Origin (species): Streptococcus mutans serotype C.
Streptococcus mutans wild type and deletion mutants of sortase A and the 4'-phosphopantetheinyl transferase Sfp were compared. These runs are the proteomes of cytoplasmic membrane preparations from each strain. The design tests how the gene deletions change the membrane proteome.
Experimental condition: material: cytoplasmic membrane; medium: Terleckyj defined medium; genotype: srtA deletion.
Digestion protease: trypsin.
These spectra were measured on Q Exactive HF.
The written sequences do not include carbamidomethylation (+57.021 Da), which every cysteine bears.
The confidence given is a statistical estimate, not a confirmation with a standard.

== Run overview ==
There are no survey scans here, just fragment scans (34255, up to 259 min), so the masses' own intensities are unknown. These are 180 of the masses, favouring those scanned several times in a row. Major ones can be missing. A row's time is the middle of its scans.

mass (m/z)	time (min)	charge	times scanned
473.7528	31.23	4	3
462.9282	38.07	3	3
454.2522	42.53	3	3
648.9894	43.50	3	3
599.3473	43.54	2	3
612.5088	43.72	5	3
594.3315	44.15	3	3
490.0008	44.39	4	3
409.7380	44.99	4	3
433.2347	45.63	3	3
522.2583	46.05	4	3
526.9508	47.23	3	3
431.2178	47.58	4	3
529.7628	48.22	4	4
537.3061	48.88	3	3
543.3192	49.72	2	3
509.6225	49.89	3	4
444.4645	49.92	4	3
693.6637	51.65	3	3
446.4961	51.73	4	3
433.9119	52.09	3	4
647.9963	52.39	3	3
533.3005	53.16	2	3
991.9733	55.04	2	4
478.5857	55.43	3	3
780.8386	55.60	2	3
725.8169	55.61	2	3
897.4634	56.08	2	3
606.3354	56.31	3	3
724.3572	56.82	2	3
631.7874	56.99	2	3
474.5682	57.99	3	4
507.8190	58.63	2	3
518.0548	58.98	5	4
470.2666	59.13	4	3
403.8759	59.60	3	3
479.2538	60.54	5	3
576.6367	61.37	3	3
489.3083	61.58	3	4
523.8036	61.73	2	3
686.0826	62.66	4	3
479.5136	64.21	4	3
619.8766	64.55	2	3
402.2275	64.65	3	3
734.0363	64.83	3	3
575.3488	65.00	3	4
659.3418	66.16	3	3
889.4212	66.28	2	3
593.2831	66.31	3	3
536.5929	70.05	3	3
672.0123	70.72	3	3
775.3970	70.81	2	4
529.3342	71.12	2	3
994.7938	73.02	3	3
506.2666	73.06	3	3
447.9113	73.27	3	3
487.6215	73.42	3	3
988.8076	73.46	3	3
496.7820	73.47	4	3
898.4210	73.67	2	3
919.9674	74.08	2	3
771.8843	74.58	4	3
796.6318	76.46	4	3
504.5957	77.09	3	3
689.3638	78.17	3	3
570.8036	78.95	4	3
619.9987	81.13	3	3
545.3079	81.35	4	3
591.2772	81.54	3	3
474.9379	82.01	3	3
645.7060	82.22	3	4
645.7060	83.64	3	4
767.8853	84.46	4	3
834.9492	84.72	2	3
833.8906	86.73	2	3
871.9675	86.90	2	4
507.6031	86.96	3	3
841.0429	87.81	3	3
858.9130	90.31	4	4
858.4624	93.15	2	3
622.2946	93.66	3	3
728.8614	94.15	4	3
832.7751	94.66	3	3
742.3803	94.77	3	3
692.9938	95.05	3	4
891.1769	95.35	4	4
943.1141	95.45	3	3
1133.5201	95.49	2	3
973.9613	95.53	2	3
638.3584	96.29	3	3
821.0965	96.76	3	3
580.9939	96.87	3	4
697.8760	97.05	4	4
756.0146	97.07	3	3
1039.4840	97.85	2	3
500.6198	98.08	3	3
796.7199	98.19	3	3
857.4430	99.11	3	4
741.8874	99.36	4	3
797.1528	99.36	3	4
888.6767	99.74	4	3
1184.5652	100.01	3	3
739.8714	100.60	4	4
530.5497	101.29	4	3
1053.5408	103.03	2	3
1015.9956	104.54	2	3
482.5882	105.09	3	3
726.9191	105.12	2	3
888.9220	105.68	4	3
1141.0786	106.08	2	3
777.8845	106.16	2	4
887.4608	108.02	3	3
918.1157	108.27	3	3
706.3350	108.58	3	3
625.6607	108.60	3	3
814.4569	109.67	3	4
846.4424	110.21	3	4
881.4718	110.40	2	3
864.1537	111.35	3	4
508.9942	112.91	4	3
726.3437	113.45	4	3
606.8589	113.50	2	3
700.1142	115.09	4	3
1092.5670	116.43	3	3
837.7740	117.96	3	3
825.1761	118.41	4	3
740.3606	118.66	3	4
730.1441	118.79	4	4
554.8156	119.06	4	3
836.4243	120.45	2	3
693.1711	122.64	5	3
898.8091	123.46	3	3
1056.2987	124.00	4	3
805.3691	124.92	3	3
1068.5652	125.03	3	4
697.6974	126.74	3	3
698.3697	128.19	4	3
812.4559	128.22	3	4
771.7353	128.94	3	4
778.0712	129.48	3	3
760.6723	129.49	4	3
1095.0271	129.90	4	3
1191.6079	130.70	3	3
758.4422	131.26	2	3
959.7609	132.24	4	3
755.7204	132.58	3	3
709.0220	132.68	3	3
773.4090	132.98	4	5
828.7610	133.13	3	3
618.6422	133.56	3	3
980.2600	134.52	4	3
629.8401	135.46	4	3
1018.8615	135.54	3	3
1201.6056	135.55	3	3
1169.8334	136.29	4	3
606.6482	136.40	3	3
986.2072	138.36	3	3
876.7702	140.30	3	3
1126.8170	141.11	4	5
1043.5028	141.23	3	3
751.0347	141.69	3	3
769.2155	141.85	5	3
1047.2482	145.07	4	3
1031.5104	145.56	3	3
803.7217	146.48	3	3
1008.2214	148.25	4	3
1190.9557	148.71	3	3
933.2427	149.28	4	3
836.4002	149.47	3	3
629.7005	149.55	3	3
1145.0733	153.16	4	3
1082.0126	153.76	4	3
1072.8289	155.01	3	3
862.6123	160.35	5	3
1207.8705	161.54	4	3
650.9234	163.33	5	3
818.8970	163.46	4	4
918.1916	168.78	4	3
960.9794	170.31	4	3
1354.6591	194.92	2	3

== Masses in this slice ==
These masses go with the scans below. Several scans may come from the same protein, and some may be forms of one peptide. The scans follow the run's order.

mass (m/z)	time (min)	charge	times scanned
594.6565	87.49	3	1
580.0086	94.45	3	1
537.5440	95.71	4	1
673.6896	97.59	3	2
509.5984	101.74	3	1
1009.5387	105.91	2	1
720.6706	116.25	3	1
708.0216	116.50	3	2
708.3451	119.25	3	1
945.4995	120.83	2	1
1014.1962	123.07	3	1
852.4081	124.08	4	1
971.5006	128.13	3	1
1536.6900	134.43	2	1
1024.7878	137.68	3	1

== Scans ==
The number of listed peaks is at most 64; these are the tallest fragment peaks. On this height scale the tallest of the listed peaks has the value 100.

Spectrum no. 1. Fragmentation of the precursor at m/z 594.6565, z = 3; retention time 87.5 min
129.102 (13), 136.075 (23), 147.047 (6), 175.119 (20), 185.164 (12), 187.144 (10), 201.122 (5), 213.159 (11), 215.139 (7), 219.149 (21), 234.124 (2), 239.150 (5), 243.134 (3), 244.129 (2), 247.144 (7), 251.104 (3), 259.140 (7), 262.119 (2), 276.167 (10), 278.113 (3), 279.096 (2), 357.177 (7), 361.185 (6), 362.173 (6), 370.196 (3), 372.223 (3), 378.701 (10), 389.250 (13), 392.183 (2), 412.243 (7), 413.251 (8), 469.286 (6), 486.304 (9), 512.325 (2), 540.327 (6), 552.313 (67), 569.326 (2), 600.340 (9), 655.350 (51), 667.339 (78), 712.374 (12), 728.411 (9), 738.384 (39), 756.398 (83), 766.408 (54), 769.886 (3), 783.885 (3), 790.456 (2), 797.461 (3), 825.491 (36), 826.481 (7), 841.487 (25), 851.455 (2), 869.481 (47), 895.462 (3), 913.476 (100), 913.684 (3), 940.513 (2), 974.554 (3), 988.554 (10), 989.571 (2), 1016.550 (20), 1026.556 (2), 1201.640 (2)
Putative peptide: VRVNADTIFVDYLTR (0.99)
Fragment matches: 175.119 -> y_1 +R; 276.167 -> y_2 +T; 389.250 -> y_3 +L; 552.313 -> y_4 +Y; 667.339 -> y_5 +D; 766.408 -> y_6 +V; 913.476 -> y_7 +F; 1026.556 -> y_8 +I; 469.286 -> b_4; 540.327 -> b_5 +A; 655.350 -> b_6 +D; 756.398 -> b_7 +T; 378.701 -> b_7++; 869.481 -> b_8 +I; 1016.550 -> b_9 +F; 259.140 -> y_2-NH3; 372.223 -> y_3-NH3; 895.462 -> y_7-H2O; 239.150 -> b_2-NH3; 738.384 -> b_7-H2O; 512.325 -> a_5; 841.487 -> a_8; 988.554 -> a_9; 187.144 -> int(TI-CO); 215.139 -> int(TI); 219.149 -> int(FV-CO); 247.144 -> int(FV); 251.104 -> int(DY-CO); 279.096 -> int(DY); 362.173 -> int(FVD); 392.183 -> int(DYL); 136.075 -> imm. Y
Looks chimeric with: LVIENLEDSYNFDPKNPTLR [z=4] - 213.159 -> b_2; 486.304 -> y_4; 569.326 -> b_5; 825.491 -> y_7; 940.513 -> y_8

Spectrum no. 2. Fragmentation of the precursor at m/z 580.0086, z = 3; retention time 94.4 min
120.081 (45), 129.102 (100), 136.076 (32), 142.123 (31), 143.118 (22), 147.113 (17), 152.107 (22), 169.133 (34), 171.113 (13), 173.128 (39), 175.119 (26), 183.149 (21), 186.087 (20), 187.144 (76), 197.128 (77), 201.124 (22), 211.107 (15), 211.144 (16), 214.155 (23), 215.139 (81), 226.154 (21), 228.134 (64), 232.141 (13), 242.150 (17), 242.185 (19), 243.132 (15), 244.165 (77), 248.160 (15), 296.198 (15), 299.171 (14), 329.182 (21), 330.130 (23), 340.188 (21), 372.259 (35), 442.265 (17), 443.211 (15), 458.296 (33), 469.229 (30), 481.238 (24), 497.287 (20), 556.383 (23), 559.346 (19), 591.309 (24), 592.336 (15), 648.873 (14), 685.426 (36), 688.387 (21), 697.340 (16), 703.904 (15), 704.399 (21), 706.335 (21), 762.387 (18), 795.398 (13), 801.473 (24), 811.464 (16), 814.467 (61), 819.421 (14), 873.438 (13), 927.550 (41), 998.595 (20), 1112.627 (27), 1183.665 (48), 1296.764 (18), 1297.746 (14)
Putative peptide: LTVQIANALEEALKPK (0.99)
Fragment matches: 147.113 -> y_1 +K; 244.165 -> y_2 +P; 372.259 -> y_3 +K; 556.383 -> y_5 +AL; 685.426 -> y_6 +E; 814.467 -> y_7 +E; 927.550 -> y_8 +L; 998.595 -> y_9 +A; 1112.627 -> y_10 +N; 1183.665 -> y_11 +A; 592.336 -> y_11++; 1296.764 -> y_12 +I; 648.873 -> y_12++; 215.139 -> b_2 +LT; 442.265 -> b_4 +VQ; 811.464 -> b_8; 129.102 -> y_1-H2O; 226.154 -> y_2-H2O; 703.904 -> y_13-H2O++; 704.399 -> y_13-NH3++; 197.128 -> b_2-H2O; 296.198 -> b_3-H2O; 187.144 -> a_2; 173.128 -> int(TV-CO); 186.087 -> int(AN); 201.124 -> int(TV); 214.155 -> int(QI-CO); 228.134 -> int(VQ); 242.150 -> int(QI); 242.185 -> int(LK); 243.132 -> int(LE); 299.171 -> int(IAN); 329.182 -> int(TVQ); 330.130 -> int(EEA); 443.211 -> int(ALEE)

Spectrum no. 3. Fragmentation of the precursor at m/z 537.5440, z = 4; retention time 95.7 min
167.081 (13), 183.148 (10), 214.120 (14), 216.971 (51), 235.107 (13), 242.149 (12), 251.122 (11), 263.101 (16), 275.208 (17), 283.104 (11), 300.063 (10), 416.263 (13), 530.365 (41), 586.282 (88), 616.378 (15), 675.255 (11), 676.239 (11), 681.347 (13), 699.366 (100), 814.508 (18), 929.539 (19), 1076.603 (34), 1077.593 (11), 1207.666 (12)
Putative peptide: KGSSPELIQMFN(deam)NGLAALKK (0.70); KGSSPELIQMFNN(deam)GLAALKK (0.15)
Same sequence; the site is what is uncertain.
Fragment matches (best match): 275.208 -> y_2 +KK; 530.365 -> y_5 +AAL; 814.508 -> y_8 +NGL; 929.539 -> y_9 +N(deam); 1076.603 -> y_10 +F; 586.282 -> b_6; 699.366 -> b_7 +L; 681.347 -> b_7-H2O; 235.107 -> int(FN(deam)-CO); 242.149 -> int(IQ); 263.101 -> int(FN(deam))

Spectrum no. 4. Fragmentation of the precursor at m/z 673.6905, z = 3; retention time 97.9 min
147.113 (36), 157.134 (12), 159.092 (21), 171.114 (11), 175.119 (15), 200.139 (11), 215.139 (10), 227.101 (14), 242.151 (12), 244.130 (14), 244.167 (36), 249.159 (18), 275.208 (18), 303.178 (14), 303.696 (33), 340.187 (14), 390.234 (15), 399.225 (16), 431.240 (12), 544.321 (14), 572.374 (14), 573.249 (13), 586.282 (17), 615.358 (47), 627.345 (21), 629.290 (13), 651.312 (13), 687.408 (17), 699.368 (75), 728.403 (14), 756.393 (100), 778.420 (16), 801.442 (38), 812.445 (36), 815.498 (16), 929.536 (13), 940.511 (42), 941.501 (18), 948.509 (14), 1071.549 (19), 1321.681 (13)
Putative peptide: KGSSPELIQMFNN(deam)GLAALK (0.98)
Fragment matches: 147.113 -> y_1 +K; 572.374 -> y_6; 687.408 -> y_7 +N(deam); 801.442 -> y_8 +N; 948.509 -> y_9 +F; 586.282 -> b_6; 699.368 -> b_7 +L; 812.445 -> b_8 +I; 940.511 -> b_9 +Q; 1071.549 -> b_10 +M; 242.151 -> int(GLA); 340.187 -> int(PEL)

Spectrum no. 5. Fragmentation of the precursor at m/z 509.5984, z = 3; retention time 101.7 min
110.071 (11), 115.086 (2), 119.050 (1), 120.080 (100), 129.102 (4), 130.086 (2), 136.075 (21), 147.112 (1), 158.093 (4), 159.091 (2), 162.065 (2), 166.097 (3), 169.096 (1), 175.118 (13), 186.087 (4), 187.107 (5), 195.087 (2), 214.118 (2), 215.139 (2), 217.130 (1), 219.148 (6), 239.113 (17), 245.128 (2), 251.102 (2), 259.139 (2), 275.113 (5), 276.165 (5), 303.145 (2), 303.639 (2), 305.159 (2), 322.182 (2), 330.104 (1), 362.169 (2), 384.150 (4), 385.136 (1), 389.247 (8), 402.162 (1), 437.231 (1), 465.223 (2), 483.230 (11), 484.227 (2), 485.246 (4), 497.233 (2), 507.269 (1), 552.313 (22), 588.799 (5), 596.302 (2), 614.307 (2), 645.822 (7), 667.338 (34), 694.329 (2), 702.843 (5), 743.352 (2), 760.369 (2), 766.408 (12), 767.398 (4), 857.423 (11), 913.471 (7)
Relative to scan 1, the neutral mass is about 255.17 Da lighter. Recurring here: scan 1's y_1, y_2, y_3, y_4, y_5, y_6 and y_7. Shifted by that mass: scan 1's b_4 to 214.118 (b_2 here), b_8 to 614.307 (b_6 here).
Putative peptide: VNADTIFVDYLTR (0.99)
Fragment matches: 175.118 -> y_1 +R; 276.165 -> y_2 +T; 389.247 -> y_3 +L; 552.313 -> y_4 +Y; 667.338 -> y_5 +D; 766.408 -> y_6 +V; 913.471 -> y_7 +F; 214.118 -> b_2 +VN; 614.307 -> b_6; 158.093 -> y_1-NH3; 259.139 -> y_2-NH3; 596.302 -> b_6-H2O; 186.087 -> int(NA); 215.139 -> int(TI); 362.169 -> int(FVD); 402.162 -> int(NADT); 120.080 -> imm. F; 136.075 -> imm. Y

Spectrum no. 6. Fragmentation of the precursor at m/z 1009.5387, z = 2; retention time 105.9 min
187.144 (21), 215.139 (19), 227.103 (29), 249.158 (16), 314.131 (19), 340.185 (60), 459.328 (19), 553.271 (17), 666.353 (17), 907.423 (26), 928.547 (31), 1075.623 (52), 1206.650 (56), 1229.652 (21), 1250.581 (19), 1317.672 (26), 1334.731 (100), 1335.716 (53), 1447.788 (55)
Putative peptide: GSSPELIQMFNNGLAALKK (0.90)
Fragment matches: 459.328 -> y_4; 928.547 -> y_9; 1075.623 -> y_10 +F; 1206.650 -> y_11 +M; 1334.731 -> y_12 +Q; 1447.788 -> y_13 +I; 1317.672 -> y_12-NH3; 553.271 -> b_6-H2O; 666.353 -> b_7-H2O; 227.103 -> int(PE); 314.131 -> int(SPE); 340.185 -> int(PEL)

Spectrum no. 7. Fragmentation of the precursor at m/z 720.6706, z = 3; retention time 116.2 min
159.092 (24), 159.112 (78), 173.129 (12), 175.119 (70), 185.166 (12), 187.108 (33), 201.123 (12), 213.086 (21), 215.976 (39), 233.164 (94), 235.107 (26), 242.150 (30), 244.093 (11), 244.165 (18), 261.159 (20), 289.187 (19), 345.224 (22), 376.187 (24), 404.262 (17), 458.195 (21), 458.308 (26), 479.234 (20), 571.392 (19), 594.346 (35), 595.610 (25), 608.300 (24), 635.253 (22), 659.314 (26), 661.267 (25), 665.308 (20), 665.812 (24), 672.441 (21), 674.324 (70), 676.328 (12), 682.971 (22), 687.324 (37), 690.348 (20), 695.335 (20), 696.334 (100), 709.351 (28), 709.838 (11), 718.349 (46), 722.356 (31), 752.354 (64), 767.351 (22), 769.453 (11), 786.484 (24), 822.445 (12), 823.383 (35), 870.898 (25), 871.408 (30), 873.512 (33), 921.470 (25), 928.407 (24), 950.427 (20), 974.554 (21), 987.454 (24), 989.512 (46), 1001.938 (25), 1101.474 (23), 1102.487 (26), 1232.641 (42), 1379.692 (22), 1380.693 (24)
Putative peptide: IFDFSDPYYTSNTLLAVR with a calcium ion in place of two protons (+37.947 Da) (unlocalised) (0.90)
Fragment matches: 175.119 -> y_1 +R; 345.224 -> y_3 +AV; 458.308 -> y_4 +L; 571.392 -> y_5 +L; 672.441 -> y_6 +T; 786.484 -> y_7 +N; 873.512 -> y_8 +S; 974.554 -> y_9 +T; 595.610 -> y_15+++; 950.427 -> y_16++ +D; 682.971 -> y_17+++ +F; 261.159 -> b_2 +IF; 376.187 -> b_3 +D; 769.453 -> y_7-NH3; 767.351 -> y_13-NH3++; 233.164 -> a_2

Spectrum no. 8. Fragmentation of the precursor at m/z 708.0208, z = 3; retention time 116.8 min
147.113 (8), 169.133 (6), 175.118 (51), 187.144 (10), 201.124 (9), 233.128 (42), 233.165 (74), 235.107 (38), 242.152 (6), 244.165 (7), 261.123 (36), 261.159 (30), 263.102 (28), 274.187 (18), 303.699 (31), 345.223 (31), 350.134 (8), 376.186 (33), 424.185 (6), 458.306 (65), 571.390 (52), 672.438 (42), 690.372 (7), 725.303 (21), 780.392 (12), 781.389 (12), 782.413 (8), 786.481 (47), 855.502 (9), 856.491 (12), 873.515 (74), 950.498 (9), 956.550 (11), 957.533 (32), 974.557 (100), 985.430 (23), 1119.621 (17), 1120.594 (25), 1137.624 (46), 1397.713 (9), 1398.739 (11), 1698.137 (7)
Relative to scan 7, this peptide measures about 37.95 Da lighter. Recurring here: scan 7's y_1, y_3, y_4, y_5, y_6, y_7, y_8 and y_9.
Putative peptide: IFDFSDPYYTSNTLLAVR (0.99)
Fragment matches: 175.118 -> y_1 +R; 274.187 -> y_2 +V; 345.223 -> y_3 +A; 458.306 -> y_4 +L; 571.390 -> y_5 +L; 672.438 -> y_6 +T; 786.481 -> y_7 +N; 873.515 -> y_8 +S; 974.557 -> y_9 +T; 1137.624 -> y_10 +Y; 261.159 -> b_2 +IF; 376.186 -> b_3 +D; 725.303 -> b_6 +FSD; 985.430 -> b_8 +PY; 855.502 -> y_8-H2O; 856.491 -> y_8-NH3; 956.550 -> y_9-H2O; 957.533 -> y_9-NH3; 1119.621 -> y_10-H2O; 1120.594 -> y_10-NH3; 690.372 -> y_12-H2O++; 233.165 -> a_2; 233.128 -> int(PY-CO); 235.107 -> int(FS); 261.123 -> int(PY); 263.102 -> int(FD); 350.134 -> int(DFS); 424.185 -> int(PYY)

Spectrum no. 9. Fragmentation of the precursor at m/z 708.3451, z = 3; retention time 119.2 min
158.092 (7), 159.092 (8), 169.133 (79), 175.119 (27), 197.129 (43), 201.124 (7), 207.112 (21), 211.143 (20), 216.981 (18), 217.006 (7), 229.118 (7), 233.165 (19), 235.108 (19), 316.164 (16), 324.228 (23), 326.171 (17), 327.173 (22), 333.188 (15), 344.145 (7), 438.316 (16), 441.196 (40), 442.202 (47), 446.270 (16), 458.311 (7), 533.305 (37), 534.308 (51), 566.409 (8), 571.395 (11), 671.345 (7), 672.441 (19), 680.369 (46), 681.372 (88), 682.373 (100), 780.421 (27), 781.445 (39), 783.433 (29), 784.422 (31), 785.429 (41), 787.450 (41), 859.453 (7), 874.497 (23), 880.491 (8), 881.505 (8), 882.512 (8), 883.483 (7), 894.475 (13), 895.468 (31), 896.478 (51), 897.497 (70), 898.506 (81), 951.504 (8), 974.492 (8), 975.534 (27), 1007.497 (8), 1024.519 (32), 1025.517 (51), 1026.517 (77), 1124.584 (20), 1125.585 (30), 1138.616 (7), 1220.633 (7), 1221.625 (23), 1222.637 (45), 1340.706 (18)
Relative to scan 8, the neutral mass is about 0.97 Da heavier. Shared peaks include scan 8's y_1, y_4, y_5 and y_6. Moved by the same mass: that scan's y_8 to 874.497, y_9 to 975.534, y_10 to 1138.616.
Putative peptide: IFDFSDPYYTSN(deam)TLLAVR (0.80); anything else (0.20)
Fragment matches: 175.119 -> y_1 +R; 458.311 -> y_4 +LAV; 571.395 -> y_5 +L; 672.441 -> y_6 +T; 874.497 -> y_8 +SN(deam); 975.534 -> y_9 +T; 1138.616 -> y_10 +Y; 158.092 -> y_1-NH3; 233.165 -> a_2

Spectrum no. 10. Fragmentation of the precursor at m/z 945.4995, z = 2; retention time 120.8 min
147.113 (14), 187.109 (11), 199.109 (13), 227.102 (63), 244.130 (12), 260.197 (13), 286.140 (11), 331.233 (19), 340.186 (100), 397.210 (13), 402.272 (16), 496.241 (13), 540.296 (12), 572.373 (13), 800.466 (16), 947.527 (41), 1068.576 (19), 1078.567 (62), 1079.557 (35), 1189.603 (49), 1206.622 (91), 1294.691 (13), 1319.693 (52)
Against scan 6, the neutral mass is about 128.08 Da lighter. Moved by the same mass: scan 6's y_9 to 800.466 (y_8 here), y_10 to 947.527 (y_9 here), y_11 to 1078.567 (y_10 here), y_13 to 1319.693 (y_12 here).
Putative peptide: GSSPELIQMFNNGLAALK (0.90)
Fragment matches: 147.113 -> y_1 +K; 260.197 -> y_2 +L; 331.233 -> y_3 +A; 402.272 -> y_4 +A; 572.373 -> y_6 +GL; 800.466 -> y_8 +NN; 947.527 -> y_9 +F; 1078.567 -> y_10 +M; 1206.622 -> y_11 +Q; 1319.693 -> y_12 +I; 1189.603 -> y_11-NH3; 227.102 -> int(PE); 340.186 -> int(PEL)

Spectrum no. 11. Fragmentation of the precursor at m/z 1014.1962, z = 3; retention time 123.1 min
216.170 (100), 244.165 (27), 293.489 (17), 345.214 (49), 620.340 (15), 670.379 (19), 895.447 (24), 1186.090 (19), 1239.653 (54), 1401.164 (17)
Putative peptide: KIEEAVYQLLEALGEDPNREGLLDTPK (0.60); anything else (0.40)
Fragment matches: 244.165 -> y_2 +PK; 345.214 -> y_3 +T; 1239.653 -> y_11; 620.340 -> y_11++; 1186.090 -> y_21++; 670.379 -> b_6

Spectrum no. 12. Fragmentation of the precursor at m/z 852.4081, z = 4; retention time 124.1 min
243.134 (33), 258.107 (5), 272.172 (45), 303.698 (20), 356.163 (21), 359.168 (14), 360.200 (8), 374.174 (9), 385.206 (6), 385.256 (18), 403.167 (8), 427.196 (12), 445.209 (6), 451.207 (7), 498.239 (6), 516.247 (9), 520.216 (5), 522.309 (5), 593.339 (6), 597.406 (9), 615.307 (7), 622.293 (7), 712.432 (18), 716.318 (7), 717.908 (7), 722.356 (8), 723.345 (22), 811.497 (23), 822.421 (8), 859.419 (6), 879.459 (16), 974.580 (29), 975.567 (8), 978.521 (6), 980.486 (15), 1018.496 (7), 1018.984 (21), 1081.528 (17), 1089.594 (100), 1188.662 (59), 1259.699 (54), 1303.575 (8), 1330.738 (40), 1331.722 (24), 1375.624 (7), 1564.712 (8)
Putative peptide: no reliable match
Part of the spectrum fits: ELMAAVDYVDVLIPR [z=2] - 243.134 -> b_2; 272.172 -> y_2; 374.174 -> b_3; 385.256 -> y_3; 445.209 -> b_4; 516.247 -> b_5; 597.406 -> y_5; 712.432 -> y_6; 1089.594 -> y_9; 1188.662 -> y_10; 1259.699 -> y_11; 1330.738 -> y_12

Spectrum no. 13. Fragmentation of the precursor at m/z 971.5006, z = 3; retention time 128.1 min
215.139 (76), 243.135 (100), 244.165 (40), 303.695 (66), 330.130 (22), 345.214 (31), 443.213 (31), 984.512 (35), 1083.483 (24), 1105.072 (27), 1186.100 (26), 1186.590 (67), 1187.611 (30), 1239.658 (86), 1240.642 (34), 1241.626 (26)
Putative peptide: IEEAVYQLLEALGEDPNREGLLDTPK (0.60); anything else (0.40)
Fragment matches: 244.165 -> y_2 +PK; 345.214 -> y_3 +T; 1239.658 -> y_11; 1186.100 -> y_21++; 243.135 -> b_2 +IE; 443.213 -> b_4 +EA; 1241.626 -> b_11-H2O; 215.139 -> a_2; 330.130 -> int(EEA)

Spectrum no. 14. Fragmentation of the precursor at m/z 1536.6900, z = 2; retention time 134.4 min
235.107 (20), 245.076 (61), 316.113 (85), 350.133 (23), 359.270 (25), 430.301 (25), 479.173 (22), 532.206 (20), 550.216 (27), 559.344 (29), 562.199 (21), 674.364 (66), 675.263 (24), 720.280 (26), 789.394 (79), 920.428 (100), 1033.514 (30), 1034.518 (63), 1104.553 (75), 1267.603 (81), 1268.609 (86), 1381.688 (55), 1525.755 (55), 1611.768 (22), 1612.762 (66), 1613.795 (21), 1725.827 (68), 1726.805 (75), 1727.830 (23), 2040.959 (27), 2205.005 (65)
Putative peptide: SFDEASTMYDSLNSGSIYALMDDEAVLK (0.99)
Fragment matches: 359.270 -> y_3 +VLK; 430.301 -> y_4 +A; 559.344 -> y_5 +E; 674.364 -> y_6 +D; 789.394 -> y_7 +D; 920.428 -> y_8 +M; 1033.514 -> y_9 +L; 1104.553 -> y_10 +A; 1267.603 -> y_11 +Y; 1611.768 -> y_15; 1725.827 -> y_16 +N; 2040.959 -> y_19 +DSL; 235.107 -> b_2 +SF; 350.133 -> b_3 +D; 479.173 -> b_4 +E; 550.216 -> b_5 +A; 532.206 -> b_5-H2O; 720.280 -> b_7-H2O; 245.076 -> int(DE); 316.113 -> int(DEA); 1268.609 -> y_11 isotope

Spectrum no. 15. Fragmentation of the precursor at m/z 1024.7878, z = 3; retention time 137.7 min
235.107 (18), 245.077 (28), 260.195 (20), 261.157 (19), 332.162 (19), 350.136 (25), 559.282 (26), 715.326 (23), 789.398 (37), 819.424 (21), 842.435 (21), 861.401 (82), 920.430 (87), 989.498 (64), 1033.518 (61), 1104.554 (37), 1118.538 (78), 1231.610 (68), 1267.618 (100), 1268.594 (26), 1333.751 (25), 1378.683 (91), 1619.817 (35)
The same neutral mass as scan 14, at another charge, but 3 min later. Shared peaks include that scan's b_2, b_3, y_7, y_8, y_9, y_10 and y_11.
Putative peptide: SFDEASTMYDSLNSGSIYALMDDEAVLK (0.90)
Fragment matches: 260.195 -> y_2 +LK; 789.398 -> y_7; 920.430 -> y_8 +M; 1033.518 -> y_9 +L; 1104.554 -> y_10 +A; 1267.618 -> y_11 +Y; 235.107 -> b_2 +SF; 350.136 -> b_3 +D

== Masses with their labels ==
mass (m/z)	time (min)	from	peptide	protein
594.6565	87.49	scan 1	VRVNADTIFVDYLTR	Phosphoesterase (Q8DSQ7)
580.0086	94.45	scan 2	LTVQIANALEEALKPK	folE
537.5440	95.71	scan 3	KGSSPELIQMFN(deam)NGLAALKK (site uncertain)	ABC transporter substrate-binding protein/permease (A0AAX1K5A2)
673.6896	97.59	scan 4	KGSSPELIQMFNN(deam)GLAALK	ABC transporter substrate-binding protein/permease (A0AAX1K5A2)
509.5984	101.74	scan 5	VNADTIFVDYLTR	Phosphoesterase (Q8DSQ7)
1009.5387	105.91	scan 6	GSSPELIQMFNNGLAALKK	ABC transporter substrate-binding protein/permease (A0AAX1K5A2)
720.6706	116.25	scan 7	IFDFSDPYYTSNTLLAVR with a calcium ion in place of two protons (+37.947 Da) (unlocalised)	ABC transporter substrate-binding protein/permease (A0AAX1K5A2)
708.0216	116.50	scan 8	IFDFSDPYYTSNTLLAVR	ABC transporter substrate-binding protein/permease (A0AAX1K5A2)
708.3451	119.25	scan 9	IFDFSDPYYTSN(deam)TLLAVR (uncertain)	ABC transporter substrate-binding protein/permease (A0AAX1K5A2), if the peptide is right
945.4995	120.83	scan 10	GSSPELIQMFNNGLAALK	ABC transporter substrate-binding protein/permease (A0AAX1K5A2)
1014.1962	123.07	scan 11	KIEEAVYQLLEALGEDPNREGLLDTPK (uncertain)	folE, if the peptide is right
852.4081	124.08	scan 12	not assigned	-
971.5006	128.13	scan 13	IEEAVYQLLEALGEDPNREGLLDTPK (uncertain)	folE, if the peptide is right
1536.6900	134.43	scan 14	SFDEASTMYDSLNSGSIYALMDDEAVLK	ABC transporter substrate-binding protein/permease (A0AAX1K5A2)
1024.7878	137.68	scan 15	SFDEASTMYDSLNSGSIYALMDDEAVLK	ABC transporter substrate-binding protein/permease (A0AAX1K5A2)

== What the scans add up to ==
- Scans 1 and 5: 2 peptides of Phosphoesterase (SMU_1716c, Q8DSQ7). These scans cover residues 144-158 of its 172 residues.
- Scans 3, 4, 6, 7, 8, 10, 14 and 15: 6 peptides of ABC transporter substrate-binding protein/permease (IGS65_004085, A0AAX1K5A2). These scans cover residues 349-366, 407-434 and 461-480 of its 728 residues. Scan 9 may belong here too.